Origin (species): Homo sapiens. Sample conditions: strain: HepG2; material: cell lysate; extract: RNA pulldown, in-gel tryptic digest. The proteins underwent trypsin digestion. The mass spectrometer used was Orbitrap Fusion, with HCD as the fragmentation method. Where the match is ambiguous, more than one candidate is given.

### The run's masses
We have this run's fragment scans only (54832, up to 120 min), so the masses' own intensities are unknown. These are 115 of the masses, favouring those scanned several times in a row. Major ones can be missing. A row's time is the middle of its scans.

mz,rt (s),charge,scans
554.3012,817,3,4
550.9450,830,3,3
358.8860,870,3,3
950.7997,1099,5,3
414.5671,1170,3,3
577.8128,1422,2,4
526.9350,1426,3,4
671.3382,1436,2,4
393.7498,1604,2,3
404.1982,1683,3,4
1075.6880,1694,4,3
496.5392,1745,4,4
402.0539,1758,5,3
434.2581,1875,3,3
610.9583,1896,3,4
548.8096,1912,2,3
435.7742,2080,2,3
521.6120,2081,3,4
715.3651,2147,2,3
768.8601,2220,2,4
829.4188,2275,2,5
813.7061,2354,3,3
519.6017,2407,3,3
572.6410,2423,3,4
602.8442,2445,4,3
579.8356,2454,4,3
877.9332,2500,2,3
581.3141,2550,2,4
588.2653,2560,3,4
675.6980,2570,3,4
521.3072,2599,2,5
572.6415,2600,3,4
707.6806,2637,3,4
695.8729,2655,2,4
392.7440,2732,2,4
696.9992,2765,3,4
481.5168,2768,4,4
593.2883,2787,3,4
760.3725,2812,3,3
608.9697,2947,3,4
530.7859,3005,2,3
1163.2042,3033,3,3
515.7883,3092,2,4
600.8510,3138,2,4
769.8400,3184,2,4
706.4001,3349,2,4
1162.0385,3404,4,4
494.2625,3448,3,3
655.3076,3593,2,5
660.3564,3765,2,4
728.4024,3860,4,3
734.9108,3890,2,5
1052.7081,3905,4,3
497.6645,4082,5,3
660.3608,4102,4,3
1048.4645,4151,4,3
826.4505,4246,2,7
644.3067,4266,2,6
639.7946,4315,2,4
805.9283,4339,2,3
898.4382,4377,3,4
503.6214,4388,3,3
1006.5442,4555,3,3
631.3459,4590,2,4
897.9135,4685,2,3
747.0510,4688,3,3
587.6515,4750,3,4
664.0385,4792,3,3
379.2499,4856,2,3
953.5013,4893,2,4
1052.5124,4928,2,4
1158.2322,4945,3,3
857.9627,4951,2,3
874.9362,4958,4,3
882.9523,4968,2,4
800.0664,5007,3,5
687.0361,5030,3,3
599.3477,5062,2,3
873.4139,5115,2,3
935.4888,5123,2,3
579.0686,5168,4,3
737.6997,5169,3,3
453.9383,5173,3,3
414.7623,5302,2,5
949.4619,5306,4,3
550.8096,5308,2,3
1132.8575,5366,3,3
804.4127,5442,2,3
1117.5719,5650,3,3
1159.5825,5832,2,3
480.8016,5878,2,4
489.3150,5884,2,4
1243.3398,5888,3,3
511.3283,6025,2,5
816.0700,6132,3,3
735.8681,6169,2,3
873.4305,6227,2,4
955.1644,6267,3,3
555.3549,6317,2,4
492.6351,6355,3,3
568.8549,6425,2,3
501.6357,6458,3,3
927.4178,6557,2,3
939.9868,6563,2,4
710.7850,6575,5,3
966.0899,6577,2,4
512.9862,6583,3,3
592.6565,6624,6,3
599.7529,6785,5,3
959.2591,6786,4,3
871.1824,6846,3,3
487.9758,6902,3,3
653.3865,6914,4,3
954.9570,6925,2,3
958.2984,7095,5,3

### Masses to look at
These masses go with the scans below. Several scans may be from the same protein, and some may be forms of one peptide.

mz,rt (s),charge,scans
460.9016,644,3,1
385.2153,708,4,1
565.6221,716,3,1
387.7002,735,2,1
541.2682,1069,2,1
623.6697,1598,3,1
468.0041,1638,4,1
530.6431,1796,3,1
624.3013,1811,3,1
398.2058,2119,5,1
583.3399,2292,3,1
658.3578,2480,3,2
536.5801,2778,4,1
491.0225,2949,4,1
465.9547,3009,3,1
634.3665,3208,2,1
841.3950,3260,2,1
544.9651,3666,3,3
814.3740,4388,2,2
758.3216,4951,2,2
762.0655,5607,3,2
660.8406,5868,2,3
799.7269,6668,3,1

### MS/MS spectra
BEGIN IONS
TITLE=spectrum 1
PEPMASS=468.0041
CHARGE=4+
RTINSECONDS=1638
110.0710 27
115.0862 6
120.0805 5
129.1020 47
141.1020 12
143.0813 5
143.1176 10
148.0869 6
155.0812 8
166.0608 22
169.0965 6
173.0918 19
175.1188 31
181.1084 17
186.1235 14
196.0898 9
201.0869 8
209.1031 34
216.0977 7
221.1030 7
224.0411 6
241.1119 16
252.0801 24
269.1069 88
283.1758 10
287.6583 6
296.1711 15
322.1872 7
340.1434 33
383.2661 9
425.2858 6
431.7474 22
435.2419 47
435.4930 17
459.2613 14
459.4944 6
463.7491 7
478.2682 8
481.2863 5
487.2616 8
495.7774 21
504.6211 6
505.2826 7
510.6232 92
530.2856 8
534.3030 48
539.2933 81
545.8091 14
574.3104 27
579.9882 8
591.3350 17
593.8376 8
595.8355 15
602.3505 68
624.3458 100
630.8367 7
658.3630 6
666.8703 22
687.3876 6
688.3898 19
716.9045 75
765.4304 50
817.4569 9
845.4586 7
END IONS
Assignments: y1 +R = 175.1188, y4 +PYR = 591.3350, y4²⁺ = 296.1711, y7²⁺ +SAL = 431.7474, y8²⁺ +Q = 495.7774, y9²⁺ +S = 539.2933, y10²⁺ +L = 595.8355, y11²⁺ +G = 624.3458, y12²⁺ +K = 688.3898, y12³⁺ = 459.2613, y13²⁺ +G = 716.9045, y13³⁺ = 478.2682, y14²⁺ +P = 765.4304, y14³⁺ = 510.6232, y15³⁺ +A = 534.3030, y16³⁺ +H = 579.9882, y16⁴⁺ = 435.2419, b2 +MH = 269.1069, b3 +A = 340.1434, y4-NH3 = 574.3104, y4-NH3²⁺ = 287.6583, y5-NH3 = 687.3876, y7-NH3 = 845.4586, y8-NH3²⁺ = 487.2616, y9-H2O²⁺ = 530.2856, a2 = 241.1119, parent-NH3⁴⁺ = 463.7491, internal-AP-CO = 141.1020, internal-PG = 155.0812, internal-AP = 169.0965, internal-HA-CO = 181.1084, internal-GK = 186.1235, internal-HA = 209.1031, internal-SQ = 216.0977, internal-PGK = 283.1758, imm(H) = 110.0710, y16⁴⁺ M+1 = 435.4930
Best match: MHAPGKGLSQSALPYRR, firm
Protein: Small ribosomal subunit protein uS15 (RPS13, P62277)

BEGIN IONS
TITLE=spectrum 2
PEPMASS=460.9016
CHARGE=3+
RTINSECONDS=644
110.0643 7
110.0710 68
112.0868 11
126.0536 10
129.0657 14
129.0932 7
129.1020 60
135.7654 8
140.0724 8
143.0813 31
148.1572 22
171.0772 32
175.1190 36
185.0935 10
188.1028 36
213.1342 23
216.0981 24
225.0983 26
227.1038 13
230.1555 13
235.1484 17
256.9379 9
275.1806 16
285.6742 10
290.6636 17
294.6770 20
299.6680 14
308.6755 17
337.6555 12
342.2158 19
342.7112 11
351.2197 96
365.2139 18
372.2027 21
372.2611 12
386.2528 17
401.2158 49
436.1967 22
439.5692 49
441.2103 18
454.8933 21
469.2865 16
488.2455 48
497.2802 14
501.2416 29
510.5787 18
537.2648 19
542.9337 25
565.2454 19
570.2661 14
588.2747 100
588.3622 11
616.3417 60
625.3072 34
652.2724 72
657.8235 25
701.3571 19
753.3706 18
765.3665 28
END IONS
Assignments: y1 +R = 175.1190, y3 +M[+15.9949]N = 436.1967, y4 +E = 565.2454, y5 +S = 652.2724, y6 +I = 765.3665, b3 +RTK = 386.2528, b5 +TE = 616.3417, b5²⁺ = 308.6755, b6²⁺ +I = 365.2139, y4-CH4SO = 501.2416, y5-CH4SO = 588.2747, y6-CH4SO = 701.3571, b4-H2O = 469.2865, b4-H2O²⁺ = 235.1484, b5-H2O²⁺ = 299.6680, parent-CH4SO³⁺ = 439.5692, parent-H2O³⁺ = 454.8933, imm(R-NH3) = 112.0868
Best match: RTKTEISEM[+15.9949]NR, firm
Protein: Keratin, type II cytoskeletal 8 (KRT8, P05787) (or a close relative)

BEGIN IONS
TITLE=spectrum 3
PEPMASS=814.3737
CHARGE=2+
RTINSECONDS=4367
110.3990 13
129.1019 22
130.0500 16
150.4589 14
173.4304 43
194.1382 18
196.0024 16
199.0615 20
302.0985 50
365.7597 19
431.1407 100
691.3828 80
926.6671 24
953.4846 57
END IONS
Assignments: y6 = 691.3828, y8 +FD = 953.4846, b1 +[+42.0106]-S = 130.0500, b3 +GD = 302.0985, b4 +E = 431.1407, y1-H2O = 129.1019
Best match: [+42.0106]-SGDEMIFDPTMSKK, good
Protein: Eukaryotic translation initiation factor 2 subunit 2 (EIF2S2, P20042)

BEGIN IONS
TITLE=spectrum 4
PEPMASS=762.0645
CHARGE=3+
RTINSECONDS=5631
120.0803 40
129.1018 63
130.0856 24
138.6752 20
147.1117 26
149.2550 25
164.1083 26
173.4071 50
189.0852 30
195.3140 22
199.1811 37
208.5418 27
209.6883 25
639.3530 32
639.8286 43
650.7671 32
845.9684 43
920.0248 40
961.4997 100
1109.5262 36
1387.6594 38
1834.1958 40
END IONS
Assignments: no assignments
Best match: no confident match

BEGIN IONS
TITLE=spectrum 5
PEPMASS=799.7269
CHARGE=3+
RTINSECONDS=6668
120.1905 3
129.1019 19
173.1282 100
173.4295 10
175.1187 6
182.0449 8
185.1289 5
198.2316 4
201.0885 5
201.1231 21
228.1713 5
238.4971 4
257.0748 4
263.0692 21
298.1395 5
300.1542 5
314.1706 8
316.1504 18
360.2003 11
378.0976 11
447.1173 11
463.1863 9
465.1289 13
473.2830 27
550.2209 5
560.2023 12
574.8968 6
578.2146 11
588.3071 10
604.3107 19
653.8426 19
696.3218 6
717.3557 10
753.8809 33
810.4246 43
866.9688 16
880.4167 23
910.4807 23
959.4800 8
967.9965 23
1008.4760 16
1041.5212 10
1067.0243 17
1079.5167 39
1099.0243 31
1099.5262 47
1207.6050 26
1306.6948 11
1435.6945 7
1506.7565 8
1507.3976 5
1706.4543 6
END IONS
Assignments: y1 +R = 175.1187, y3 +AN = 360.2003, y4 +I = 473.2830, y5 +D = 588.3071, y6 +E = 717.3557, y7 +Y = 880.4167, y8 +Q = 1008.4760, y9 +A = 1079.5167, y10 +K = 1207.6050, y10²⁺ = 604.3107, y11 +V = 1306.6948, y11²⁺ = 653.8426, y13 +AE = 1506.7565, y13²⁺ = 753.8809, y14²⁺ +I = 810.4246, y15²⁺ +I = 866.9688, y16²⁺ +S = 910.4807, y17²⁺ +D = 967.9965, y18²⁺ +M[+15.9949] = 1041.5212, y19²⁺ +D = 1099.0243, b2 +SL = 201.1231, b3 +D = 316.1504, b4 +M[+15.9949] = 463.1863, b5 +D = 578.2146, y17-NH3²⁺ = 959.4800, y19-CH4SO²⁺ = 1067.0243, b3-H2O = 298.1395, b5-H2O = 560.2023, a2 = 173.1282, a5 = 550.2209, internal-IA = 185.1289, internal-AE = 201.0885, internal-VK = 228.1713, internal-DM[+15.9949] = 263.0692, internal-AEV = 300.1542, internal-IAE = 314.1706, internal-DM[+15.9949]D = 378.0976, internal-DM[+15.9949]DS = 465.1289, y19²⁺ M+1 = 1099.5262
Best match: SLDM[+15.9949]DSIIAEVKAQYEDIANR, firm
Protein: Keratin, type II cytoskeletal 8 (KRT8, P05787) (or a close relative)

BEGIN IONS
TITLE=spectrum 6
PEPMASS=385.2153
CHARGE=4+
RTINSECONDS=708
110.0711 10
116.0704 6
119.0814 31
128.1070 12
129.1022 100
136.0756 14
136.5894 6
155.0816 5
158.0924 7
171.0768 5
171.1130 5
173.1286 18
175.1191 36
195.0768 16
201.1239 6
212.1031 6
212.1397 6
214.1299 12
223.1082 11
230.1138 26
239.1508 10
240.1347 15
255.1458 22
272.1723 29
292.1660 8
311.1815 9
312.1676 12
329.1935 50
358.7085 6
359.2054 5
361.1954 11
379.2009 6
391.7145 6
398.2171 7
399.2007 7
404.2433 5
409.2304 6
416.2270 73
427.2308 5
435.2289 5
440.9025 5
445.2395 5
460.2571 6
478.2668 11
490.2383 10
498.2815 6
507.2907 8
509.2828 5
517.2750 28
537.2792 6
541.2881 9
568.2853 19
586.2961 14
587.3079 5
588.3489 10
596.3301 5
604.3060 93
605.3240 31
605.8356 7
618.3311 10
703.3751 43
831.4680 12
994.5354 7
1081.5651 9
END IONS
Assignments: y1 +R = 175.1191, y2 +P = 272.1723, y2²⁺ = 136.5894, y3 +G = 329.1935, y4 +S = 416.2270, y5 +T = 517.2750, y6 +S = 604.3060, y7 +V = 703.3751, y8 +K = 831.4680, y9 +Y = 994.5354, y10 +S = 1081.5651, y10²⁺ = 541.2881, y10³⁺ = 361.1954, b2 +VT = 201.1239, b11²⁺ = 605.3240, y1-NH3 = 158.0924, y2-NH3 = 255.1458, y3-H2O = 311.1815, y3-NH3 = 312.1676, y4-H2O = 398.2171, y4-NH3 = 399.2007, y6-H2O = 586.2961, b7-H2O²⁺ = 409.2304, b11-H2O²⁺ = 596.3301, a2 = 173.1286, internal-GP = 155.0816, internal-TQ-H2O = 212.1031, internal-TQ = 230.1138, internal-YK = 292.1660, internal-KSY = 379.2009, internal-TQKS = 445.2395, internal-SYKV = 478.2668, internal-KSYK = 507.2907, imm(Y) = 136.0756
Best match: VTQKSYKVSTSGPR, firm
Protein: Keratin, type II cytoskeletal 8 (KRT8, P05787) (or a close relative)

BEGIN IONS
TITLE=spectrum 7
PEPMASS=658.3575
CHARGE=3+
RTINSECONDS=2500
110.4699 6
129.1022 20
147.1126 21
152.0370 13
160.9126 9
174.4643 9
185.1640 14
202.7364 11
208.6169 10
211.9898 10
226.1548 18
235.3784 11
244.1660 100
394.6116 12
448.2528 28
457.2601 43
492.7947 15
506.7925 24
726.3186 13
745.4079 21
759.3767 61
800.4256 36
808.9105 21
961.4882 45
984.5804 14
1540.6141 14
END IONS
Assignments: y1 +K = 147.1126, y2 +P = 244.1660, y7 = 745.4079, y9 +SE = 961.4882, b7 = 800.4256, b8²⁺ +L = 457.2601, b9²⁺ +V = 506.7925, b14²⁺ = 759.3767, b15²⁺ +V = 808.9105, y1-H2O = 129.1022, y2-H2O = 226.1548, b8-H2O²⁺ = 448.2528
Best match: IETRDGKLVSESSDVLPK, good
Protein: Keratin, type II cytoskeletal 8 (KRT8, P05787) (or a close relative)

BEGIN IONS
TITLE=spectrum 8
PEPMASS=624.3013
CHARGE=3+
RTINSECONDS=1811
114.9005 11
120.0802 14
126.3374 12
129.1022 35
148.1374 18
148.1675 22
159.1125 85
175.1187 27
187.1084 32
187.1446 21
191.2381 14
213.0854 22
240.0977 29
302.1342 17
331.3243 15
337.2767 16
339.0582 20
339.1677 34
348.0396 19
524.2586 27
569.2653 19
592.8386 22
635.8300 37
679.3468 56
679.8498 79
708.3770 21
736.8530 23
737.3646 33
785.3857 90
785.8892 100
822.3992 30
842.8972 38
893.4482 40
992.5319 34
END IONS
Assignments: y1 +R = 175.1187, y12²⁺ = 635.8300, y13²⁺ +S = 679.3468, y14²⁺ +D = 736.8530, y15²⁺ +P = 785.3857, y16²⁺ +D = 842.8972, b2 +SV = 187.1084, b3 +D = 302.1342, a2 = 159.1125, y13²⁺ M+1 = 679.8498, y15²⁺ M+1 = 785.8892
Best match: SVDPDSPAEASGLRAQDR, good
Protein: Na(+)/H(+) exchange regulatory cofactor NHE-RF1 (NHERF1, O14745)

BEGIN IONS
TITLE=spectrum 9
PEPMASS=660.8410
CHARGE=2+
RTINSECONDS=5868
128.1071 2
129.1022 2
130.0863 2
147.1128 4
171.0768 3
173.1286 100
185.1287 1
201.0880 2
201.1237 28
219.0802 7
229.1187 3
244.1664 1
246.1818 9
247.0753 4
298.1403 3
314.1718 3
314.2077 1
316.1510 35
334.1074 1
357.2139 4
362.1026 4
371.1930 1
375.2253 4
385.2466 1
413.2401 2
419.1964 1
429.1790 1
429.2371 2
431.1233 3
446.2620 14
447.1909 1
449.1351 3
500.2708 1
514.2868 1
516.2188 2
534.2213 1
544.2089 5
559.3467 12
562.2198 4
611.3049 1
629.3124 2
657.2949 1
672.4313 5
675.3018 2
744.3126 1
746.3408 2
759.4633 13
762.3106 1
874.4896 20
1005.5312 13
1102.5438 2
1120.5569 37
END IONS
Assignments: y1 +K = 147.1128, y2 +V = 246.1818, y3 +E = 375.2253, y4 +A = 446.2620, y5 +I = 559.3467, y6 +I = 672.4313, y7 +S = 759.4633, y8 +D = 874.4896, y9 +M = 1005.5312, y10 +D = 1120.5569, b2 +SL = 201.1237, b3 +D = 316.1510, b4 +M = 447.1909, b5 +D = 562.2198, y1-H2O = 129.1022, y1-NH3 = 130.0863, y3-H2O = 357.2139, y4-NH3 = 429.2371, y10-H2O = 1102.5438, b3-H2O = 298.1403, b4-H2O = 429.1790, b5-H2O = 544.2089, a2 = 173.1286, a4 = 419.1964, a5 = 534.2213, internal-IA = 185.1287, internal-AE = 201.0880, internal-DM-CO = 219.0802, internal-LD = 229.1187, internal-DM = 247.0753, internal-IAE = 314.1718, internal-SII = 314.2077, internal-MDS = 334.1074, internal-DMD = 362.1026, internal-SIIA = 385.2466, internal-IAEV = 413.2401, internal-DMDS = 449.1351
Best match: SLDMDSIIAEVK, firm
Protein: Keratin, type II cytoskeletal 8 (KRT8, P05787) (or a close relative)

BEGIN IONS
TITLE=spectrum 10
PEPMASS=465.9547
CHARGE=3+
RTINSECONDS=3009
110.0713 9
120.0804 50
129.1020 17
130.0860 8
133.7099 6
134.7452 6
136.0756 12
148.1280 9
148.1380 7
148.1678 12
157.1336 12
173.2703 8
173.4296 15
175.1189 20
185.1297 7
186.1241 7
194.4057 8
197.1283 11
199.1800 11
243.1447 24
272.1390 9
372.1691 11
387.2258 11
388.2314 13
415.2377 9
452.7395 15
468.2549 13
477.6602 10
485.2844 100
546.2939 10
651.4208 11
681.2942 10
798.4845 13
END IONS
Assignments: y1 +R = 175.1189, y3 +VN = 388.2314, y4 +P = 485.2844, y4²⁺ = 243.1447, b2 +AL = 185.1297, b7 = 651.4208, b8 +F = 798.4845, y2-NH3 = 272.1390, y4-NH3 = 468.2549, a2 = 157.1336, internal-PV = 197.1283, internal-PAVF = 415.2377, imm(F) = 120.0804
Best match: ALAKPAVFIPVNR, firm
Protein: Probable ATP-dependent RNA helicase DHX37 (DHX37, Q8IY37)

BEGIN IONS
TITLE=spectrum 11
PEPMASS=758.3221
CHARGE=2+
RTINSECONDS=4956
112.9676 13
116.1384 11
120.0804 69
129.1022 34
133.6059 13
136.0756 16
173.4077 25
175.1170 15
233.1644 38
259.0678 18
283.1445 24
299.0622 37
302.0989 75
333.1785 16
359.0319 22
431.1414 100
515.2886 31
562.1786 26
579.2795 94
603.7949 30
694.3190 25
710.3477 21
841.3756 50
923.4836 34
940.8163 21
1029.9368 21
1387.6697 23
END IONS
Against scan 3, the neutral mass is about 112.10 Da lighter. Recurring here: that scan's b3 and b4. Shifted by that mass: that scan's y6 to 579.2795 (y5 here), y8 to 841.3756 (y7 here).
Assignments: y5 = 579.2795, y7 +FD = 841.3756, b3 +[+42.0106]-SGD = 302.0989, b4 +E = 431.1414, b5 +M = 562.1786, y1-H2O = 129.1022, imm(F) = 120.0804
Best match: [+42.0106]-SGDEMIFDPTM[+15.9949]SK, firm
Protein: Eukaryotic translation initiation factor 2 subunit 2 (EIF2S2, P20042)

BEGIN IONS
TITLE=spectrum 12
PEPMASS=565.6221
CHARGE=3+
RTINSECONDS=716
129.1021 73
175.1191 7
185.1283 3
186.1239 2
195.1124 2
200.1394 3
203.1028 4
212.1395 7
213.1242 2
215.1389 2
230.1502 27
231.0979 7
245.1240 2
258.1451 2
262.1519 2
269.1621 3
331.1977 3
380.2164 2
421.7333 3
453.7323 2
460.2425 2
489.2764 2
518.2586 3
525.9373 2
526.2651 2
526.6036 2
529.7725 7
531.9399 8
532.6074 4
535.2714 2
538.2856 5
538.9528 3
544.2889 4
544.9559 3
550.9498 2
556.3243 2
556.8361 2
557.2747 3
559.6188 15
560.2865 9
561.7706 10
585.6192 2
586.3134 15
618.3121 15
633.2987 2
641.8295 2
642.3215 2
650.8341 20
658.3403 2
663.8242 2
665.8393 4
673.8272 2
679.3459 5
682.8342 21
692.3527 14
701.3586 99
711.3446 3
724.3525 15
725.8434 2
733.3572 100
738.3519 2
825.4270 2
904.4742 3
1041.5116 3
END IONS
Assignments: y1 +R = 175.1191, y2 +S = 262.1519, y4 +NI = 489.2764, y6²⁺ +NR = 380.2164, y7²⁺ +M[+15.9949] = 453.7323, y8²⁺ +E = 518.2586, y9²⁺ +S = 561.7706, y10²⁺ +I = 618.3121, y11²⁺ +E = 682.8342, y12²⁺ +T = 733.3572, y13³⁺ +K = 531.9399, b2 +TK = 230.1502, b3 +T = 331.1977, b4 +E = 460.2425, y2-NH3 = 245.1240, y7-CH4SO²⁺ = 421.7333, y9-CH4SO²⁺ = 529.7725, y10-CH4SO²⁺ = 586.3134, y11-CH4SO²⁺ = 650.8341, y11-H2O²⁺ = 673.8272, y12-CH4SO²⁺ = 701.3586, y12-H2O²⁺ = 724.3525, b2-H2O = 212.1395, b2-NH3 = 213.1242, parent-CH4SO³⁺ = 544.2889, parent-H2O³⁺ = 559.6188, internal-TE-CO = 203.1028, internal-TE = 231.0979
Best match: TKTEISEM[+15.9949]NRNISR, firm
Protein: Keratin, type II cytoskeletal 8 (KRT8, P05787) (or a close relative)

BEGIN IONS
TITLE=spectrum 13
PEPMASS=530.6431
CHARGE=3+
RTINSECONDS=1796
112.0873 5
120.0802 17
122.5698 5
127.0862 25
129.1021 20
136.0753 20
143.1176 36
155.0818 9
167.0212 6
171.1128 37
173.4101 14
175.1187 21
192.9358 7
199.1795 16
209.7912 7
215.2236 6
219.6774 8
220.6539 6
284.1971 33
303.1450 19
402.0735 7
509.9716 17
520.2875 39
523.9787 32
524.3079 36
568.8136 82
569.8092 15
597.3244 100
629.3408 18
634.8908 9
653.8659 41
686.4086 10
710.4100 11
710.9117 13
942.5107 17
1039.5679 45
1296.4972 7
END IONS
Assignments: y1 +R = 175.1187, y6 = 629.3408, y10 = 942.5107, y11 +P = 1039.5679, y11²⁺ = 520.2875, y12²⁺ +P = 568.8136, y13²⁺ +G = 597.3244, y14²⁺ +L = 653.8659, y15²⁺ +L = 710.4100, b2 +AV = 171.1128, b3 +L = 284.1971, a2 = 143.1176, internal-GP-CO = 127.0862, internal-GP = 155.0818, imm(R-NH3) = 112.0873, y15²⁺ M+1 = 710.9117
Best match: AVLLGPPGAGKGTQAPR, firm
Protein: Adenylate kinase 2, mitochondrial (AK2, P54819)

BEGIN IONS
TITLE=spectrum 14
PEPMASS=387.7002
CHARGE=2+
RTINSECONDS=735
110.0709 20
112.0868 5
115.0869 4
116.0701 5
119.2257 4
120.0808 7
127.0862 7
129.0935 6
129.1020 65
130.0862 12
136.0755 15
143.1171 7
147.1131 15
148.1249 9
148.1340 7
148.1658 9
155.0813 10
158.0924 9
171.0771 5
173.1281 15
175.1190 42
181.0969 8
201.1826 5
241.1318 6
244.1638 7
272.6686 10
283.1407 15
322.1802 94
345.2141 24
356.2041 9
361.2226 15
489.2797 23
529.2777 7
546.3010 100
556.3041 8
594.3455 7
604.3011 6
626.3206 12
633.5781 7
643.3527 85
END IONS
Assignments: y1 +R = 175.1190, y3 +SV = 361.2226, y4 +Q = 489.2797, y5 +G = 546.3010, y6 +P = 643.3527, y6²⁺ = 322.1802, y1-NH3 = 158.0924, y5-NH3 = 529.2777, y6-NH3 = 626.3206, internal-PG-CO = 127.0862, internal-PG = 155.0813, internal-PGQ = 283.1407, imm(R-NH3) = 112.0868
Best match: MPGQSVR, firm
Protein: Protein ELYS (AHCTF1, Q8WYP5)

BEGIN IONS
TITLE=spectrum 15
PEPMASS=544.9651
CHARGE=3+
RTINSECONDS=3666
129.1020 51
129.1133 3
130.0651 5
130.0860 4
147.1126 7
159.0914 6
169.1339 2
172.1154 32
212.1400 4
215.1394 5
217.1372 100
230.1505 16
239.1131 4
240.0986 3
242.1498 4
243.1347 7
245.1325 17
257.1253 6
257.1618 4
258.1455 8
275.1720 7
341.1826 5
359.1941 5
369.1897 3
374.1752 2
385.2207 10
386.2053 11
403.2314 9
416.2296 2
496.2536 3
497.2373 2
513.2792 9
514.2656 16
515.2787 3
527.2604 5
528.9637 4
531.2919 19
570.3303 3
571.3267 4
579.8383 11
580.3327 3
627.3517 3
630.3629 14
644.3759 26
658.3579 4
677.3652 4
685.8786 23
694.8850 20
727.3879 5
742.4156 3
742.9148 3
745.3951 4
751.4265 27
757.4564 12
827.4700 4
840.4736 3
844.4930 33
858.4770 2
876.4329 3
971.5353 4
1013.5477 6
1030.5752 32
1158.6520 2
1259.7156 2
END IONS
Assignments: y1 +K = 147.1126, y2 +Q = 275.1720, y3 +Q = 403.2314, y4 +Q = 531.2919, y5 +L = 644.3759, y6 +L = 757.4564, y7 +S = 844.4930, y8 +W = 1030.5752, y9²⁺ +K = 579.8383, y10 +T = 1259.7156, y10²⁺ = 630.3629, y11²⁺ +E = 694.8850, y12²⁺ +L = 751.4265, b2 +ML = 245.1325, b3 +E = 374.1752, b7 = 876.4329, y1-H2O = 129.1020, y1-NH3 = 130.0860, y2-H2O = 257.1618, y2-NH3 = 258.1455, y3-H2O = 385.2207, y3-NH3 = 386.2053, y4-H2O = 513.2792, y4-NH3 = 514.2656, y5-NH3 = 627.3517, y7-NH3 = 827.4700, y8-NH3 = 1013.5477, y9-NH3²⁺ = 571.3267, y11-H2O²⁺ = 685.8786, y12-H2O²⁺ = 742.4156, y12-NH3²⁺ = 742.9148, a2 = 217.1372, internal-TK-H2O = 212.1400, internal-LE-CO = 215.1394, internal-TK = 230.1505, internal-LQ = 242.1498, internal-LE = 243.1347, internal-QQ = 257.1253, internal-ETK-H2O = 341.1826, internal-ETK = 359.1941, internal-TKW = 416.2296, imm(W) = 159.0914
Best match: MLETKWSLLQQQK, firm
Protein: Keratin, type II cytoskeletal 8 (KRT8, P05787) (or a close relative)

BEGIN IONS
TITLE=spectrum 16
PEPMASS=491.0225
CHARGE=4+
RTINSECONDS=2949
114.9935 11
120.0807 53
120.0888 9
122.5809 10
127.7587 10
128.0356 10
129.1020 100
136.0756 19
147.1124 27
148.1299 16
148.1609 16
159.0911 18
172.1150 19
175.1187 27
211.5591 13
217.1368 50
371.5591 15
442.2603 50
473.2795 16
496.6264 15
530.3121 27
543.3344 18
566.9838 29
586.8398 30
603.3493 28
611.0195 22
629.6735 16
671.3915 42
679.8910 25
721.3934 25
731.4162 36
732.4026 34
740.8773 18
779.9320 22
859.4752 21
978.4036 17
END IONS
Relative to scan 15, the neutral mass is about 328.19 Da heavier. Shifted by that mass: scan 15's y2 to 603.3493 (y5 here), y3 to 731.4162 (y6 here), y4 to 859.4752 (y7 here).
Assignments: y1 +R = 175.1187, y5 = 603.3493, y6 +Q = 731.4162, y7 +Q = 859.4752, y10²⁺ +SLL = 586.8398, y11²⁺ +W = 679.8910, a2 = 217.1368, imm(W) = 159.0911
Best match: MLETKWSLLQQQKTAR, good
Protein: Keratin, type II cytoskeletal 8 (KRT8, P05787) (or a close relative)

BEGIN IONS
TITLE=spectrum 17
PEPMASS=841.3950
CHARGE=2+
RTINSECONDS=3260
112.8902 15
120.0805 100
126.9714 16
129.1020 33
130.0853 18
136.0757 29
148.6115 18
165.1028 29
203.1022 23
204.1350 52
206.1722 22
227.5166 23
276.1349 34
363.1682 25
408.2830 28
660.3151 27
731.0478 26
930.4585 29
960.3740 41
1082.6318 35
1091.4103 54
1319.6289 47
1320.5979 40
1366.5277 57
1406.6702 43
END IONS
Assignments: y7 = 930.4585, y10 +PYE = 1319.6289, y10²⁺ = 660.3151, y11 +S = 1406.6702, b2 +FQ = 276.1349, b3 +S = 363.1682, imm(F) = 120.0805, imm(Y) = 136.0757
Best match: FQSPYEEQLEQQR, good
Protein: Golgi integral membrane protein 4 (GOLIM4, O00461)

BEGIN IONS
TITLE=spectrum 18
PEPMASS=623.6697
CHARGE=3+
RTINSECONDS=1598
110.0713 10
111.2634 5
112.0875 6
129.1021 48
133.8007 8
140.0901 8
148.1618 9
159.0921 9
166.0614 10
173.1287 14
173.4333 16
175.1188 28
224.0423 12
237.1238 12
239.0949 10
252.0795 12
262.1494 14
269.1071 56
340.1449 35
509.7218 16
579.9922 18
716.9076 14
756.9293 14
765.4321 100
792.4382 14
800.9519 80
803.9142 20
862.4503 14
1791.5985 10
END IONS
The same neutral mass as scan 1, at another charge. Recurring here: scan 1's b2, b3, y1, y13²⁺, y14²⁺ and y16³⁺.
Assignments: y1 +R = 175.1188, y13²⁺ = 716.9076, y14²⁺ +P = 765.4321, y15²⁺ +A = 800.9519, y16³⁺ +H = 579.9922, b2 +MH = 269.1071, b3 +A = 340.1449, y15-NH3²⁺ = 792.4382, imm(H) = 110.0713, imm(R-NH3) = 112.0875
Best match: MHAPGKGLSQSALPYRR, good
Protein: Small ribosomal subunit protein uS15 (RPS13, P62277)

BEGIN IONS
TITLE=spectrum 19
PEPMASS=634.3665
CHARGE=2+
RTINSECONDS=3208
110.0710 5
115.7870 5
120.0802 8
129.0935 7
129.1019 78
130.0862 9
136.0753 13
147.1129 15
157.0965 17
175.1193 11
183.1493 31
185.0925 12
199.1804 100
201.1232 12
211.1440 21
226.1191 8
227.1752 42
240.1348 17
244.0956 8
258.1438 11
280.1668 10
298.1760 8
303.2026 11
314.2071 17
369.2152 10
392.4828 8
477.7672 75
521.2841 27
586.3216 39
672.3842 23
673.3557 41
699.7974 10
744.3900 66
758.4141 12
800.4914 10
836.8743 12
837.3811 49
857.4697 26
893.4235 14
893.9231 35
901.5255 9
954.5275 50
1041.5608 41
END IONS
Assignments: y1 +K = 147.1129, y3 +GV = 303.2026, y6 +PAD = 586.3216, y7 +S = 673.3557, y8 +A = 744.3900, y9 +L = 857.4697, y10 +P = 954.5275, y10²⁺ = 477.7672, y11 +S = 1041.5608, y11²⁺ = 521.2841, b2 +LI = 227.1752, b3 +S = 314.2071, y1-H2O = 129.1019, y1-NH3 = 130.0862, a2 = 199.1804, internal-GV = 157.0965, internal-PL-CO = 183.1493, internal-SP = 185.0925, internal-IS = 201.1232, internal-PL = 211.1440, internal-ADG = 244.0956, internal-ISP-H2O = 280.1668, internal-ISP = 298.1760, internal-SPLA = 369.2152
Best match: LISPLASPADGVK, firm
Protein: Protein ELYS (AHCTF1, Q8WYP5)

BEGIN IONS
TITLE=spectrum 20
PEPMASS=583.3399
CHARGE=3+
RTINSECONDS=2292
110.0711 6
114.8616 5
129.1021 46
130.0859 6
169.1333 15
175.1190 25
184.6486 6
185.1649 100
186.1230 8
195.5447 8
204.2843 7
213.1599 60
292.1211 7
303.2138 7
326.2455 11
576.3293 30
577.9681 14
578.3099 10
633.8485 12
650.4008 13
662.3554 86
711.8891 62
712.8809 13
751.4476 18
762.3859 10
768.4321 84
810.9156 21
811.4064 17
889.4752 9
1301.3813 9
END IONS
Assignments: y1 +R = 175.1190, y2 +K = 303.2138, y5 +TFV = 650.4008, y6 +T = 751.4476, y11²⁺ = 576.3293, y12²⁺ +D = 633.8485, y13²⁺ +G = 662.3554, y14²⁺ +V = 711.8891, y15²⁺ +L = 768.4321, b2 +LV = 213.1599, b3 +L = 326.2455, a2 = 185.1649, internal-GK = 186.1230
Best match: LVLVGDGGTGKTTFVKR, firm
Protein: GTP-binding nuclear protein Ran (RAN, P62826)

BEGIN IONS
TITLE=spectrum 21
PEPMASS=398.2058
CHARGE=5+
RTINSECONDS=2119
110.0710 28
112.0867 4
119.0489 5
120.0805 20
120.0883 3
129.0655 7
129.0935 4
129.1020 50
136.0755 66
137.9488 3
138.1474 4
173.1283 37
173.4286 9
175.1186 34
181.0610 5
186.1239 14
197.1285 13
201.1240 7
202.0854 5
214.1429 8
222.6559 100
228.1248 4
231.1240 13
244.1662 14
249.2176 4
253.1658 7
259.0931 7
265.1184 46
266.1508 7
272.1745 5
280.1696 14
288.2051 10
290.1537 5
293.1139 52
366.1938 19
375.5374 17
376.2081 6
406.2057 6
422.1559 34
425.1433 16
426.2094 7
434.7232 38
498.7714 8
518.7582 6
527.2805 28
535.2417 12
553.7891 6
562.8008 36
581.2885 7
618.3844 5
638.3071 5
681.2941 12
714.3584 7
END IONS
Assignments: y1 +R = 175.1186, y3²⁺ +LR = 222.6559, y4²⁺ +D = 280.1696, y6²⁺ +GD = 366.1938, y7²⁺ +H = 434.7232, y7³⁺ = 290.1537, y8²⁺ +K = 498.7714, y9²⁺ +G = 527.2805, y10²⁺ +A = 562.8008, y10³⁺ = 375.5374, b2 +YE = 293.1139, b3 +E = 422.1559, b4 +L = 535.2417, y3-NH3²⁺ = 214.1429, y6-NH3 = 714.3584, y7-NH3²⁺ = 426.2094, a2 = 265.1184, internal-AG = 129.0655, internal-SL-CO = 173.1283, internal-GK = 186.1239, internal-SL = 201.1240, internal-EE = 259.0931, internal-HGDD = 425.1433, imm(H) = 110.0710, imm(R-NH3) = 112.0867, imm(Y) = 136.0755
Best match: YEELQSLAGKHGDDLRR, firm
Protein: Keratin, type II cytoskeletal 8 (KRT8, P05787) (or a close relative)

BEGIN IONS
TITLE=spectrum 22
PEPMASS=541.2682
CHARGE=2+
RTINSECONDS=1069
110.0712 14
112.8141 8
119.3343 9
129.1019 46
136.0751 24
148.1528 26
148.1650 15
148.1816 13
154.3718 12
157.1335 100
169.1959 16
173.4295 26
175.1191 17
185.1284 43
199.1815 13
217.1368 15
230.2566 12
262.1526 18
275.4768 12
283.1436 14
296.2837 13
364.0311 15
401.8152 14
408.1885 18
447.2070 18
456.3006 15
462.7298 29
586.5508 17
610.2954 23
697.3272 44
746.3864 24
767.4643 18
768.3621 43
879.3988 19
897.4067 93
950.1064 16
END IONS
Assignments: y1 +R = 175.1191, y2 +S = 262.1526, y5 +NAY = 610.2954, y6 +S = 697.3272, y7 +A = 768.3621, y8 +E = 897.4067, b2 +AI = 185.1284, y3-NH3 = 408.1885, y8-H2O = 879.3988, a2 = 157.1335, imm(Y) = 136.0751
Best match: AIEASNAYSR, firm
Protein: Laminin subunit alpha-5 (LAMA5, O15230)

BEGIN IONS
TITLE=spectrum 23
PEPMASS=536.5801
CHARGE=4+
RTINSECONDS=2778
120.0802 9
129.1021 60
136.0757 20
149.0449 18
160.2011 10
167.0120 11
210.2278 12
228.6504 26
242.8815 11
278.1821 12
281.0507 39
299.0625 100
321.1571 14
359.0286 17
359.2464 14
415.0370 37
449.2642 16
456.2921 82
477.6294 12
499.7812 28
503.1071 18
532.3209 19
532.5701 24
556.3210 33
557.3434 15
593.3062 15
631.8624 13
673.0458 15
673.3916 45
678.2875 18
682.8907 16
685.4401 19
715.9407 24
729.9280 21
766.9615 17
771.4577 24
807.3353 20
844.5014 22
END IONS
Assignments: no assignments
Best match: no reliable match

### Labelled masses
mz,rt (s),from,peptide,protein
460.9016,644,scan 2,RTKTEISEM[+15.9949]NR,KRT8 (or a close relative)
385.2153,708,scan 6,VTQKSYKVSTSGPR,KRT8 (or a close relative)
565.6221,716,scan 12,TKTEISEM[+15.9949]NRNISR,KRT8 (or a close relative)
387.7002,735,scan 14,MPGQSVR,AHCTF1
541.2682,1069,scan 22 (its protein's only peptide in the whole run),AIEASNAYSR,LAMA5 (rests on one peptide)
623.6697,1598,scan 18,MHAPGKGLSQSALPYRR,RPS13
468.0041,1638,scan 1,MHAPGKGLSQSALPYRR,RPS13
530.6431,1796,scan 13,AVLLGPPGAGKGTQAPR,AK2
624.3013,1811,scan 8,SVDPDSPAEASGLRAQDR,NHERF1
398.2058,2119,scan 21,YEELQSLAGKHGDDLRR,KRT8 (or a close relative)
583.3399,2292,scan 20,LVLVGDGGTGKTTFVKR,RAN
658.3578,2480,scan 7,IETRDGKLVSESSDVLPK,KRT8 (or a close relative)
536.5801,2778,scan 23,unknown,-
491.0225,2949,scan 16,MLETKWSLLQQQKTAR,KRT8 (or a close relative)
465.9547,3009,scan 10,ALAKPAVFIPVNR,DHX37
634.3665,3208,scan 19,LISPLASPADGVK,AHCTF1
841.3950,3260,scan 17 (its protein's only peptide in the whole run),FQSPYEEQLEQQR,GOLIM4 (rests on one peptide)
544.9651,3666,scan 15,MLETKWSLLQQQK,KRT8 (or a close relative)
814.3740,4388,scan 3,[+42.0106]-SGDEMIFDPTMSKK,EIF2S2
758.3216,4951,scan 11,[+42.0106]-SGDEMIFDPTM[+15.9949]SK,EIF2S2
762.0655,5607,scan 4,unknown,-
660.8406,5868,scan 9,SLDMDSIIAEVK,KRT8 (or a close relative)
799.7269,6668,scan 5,SLDM[+15.9949]DSIIAEVKAQYEDIANR,KRT8 (or a close relative)

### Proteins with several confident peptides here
- Scans 2, 5, 6, 7, 9, 12, 15, 16 and 21: 9 peptides of Keratin, type II cytoskeletal 8 (KRT8, P05787). These scans cover residues 5-18, 118-133, 253-273, 286-316 and 466-483 of its 483 residues.
- Scans 3 and 11: 2 peptides of Eukaryotic translation initiation factor 2 subunit 2 (EIF2S2, P20042). These scans cover residues 2-15 of its 333 residues.
- Scans 14 and 19: 2 peptides of Protein ELYS (AHCTF1, Q8WYP5). These scans cover residues 1767-1773 and 2220-2232 of its 2266 residues.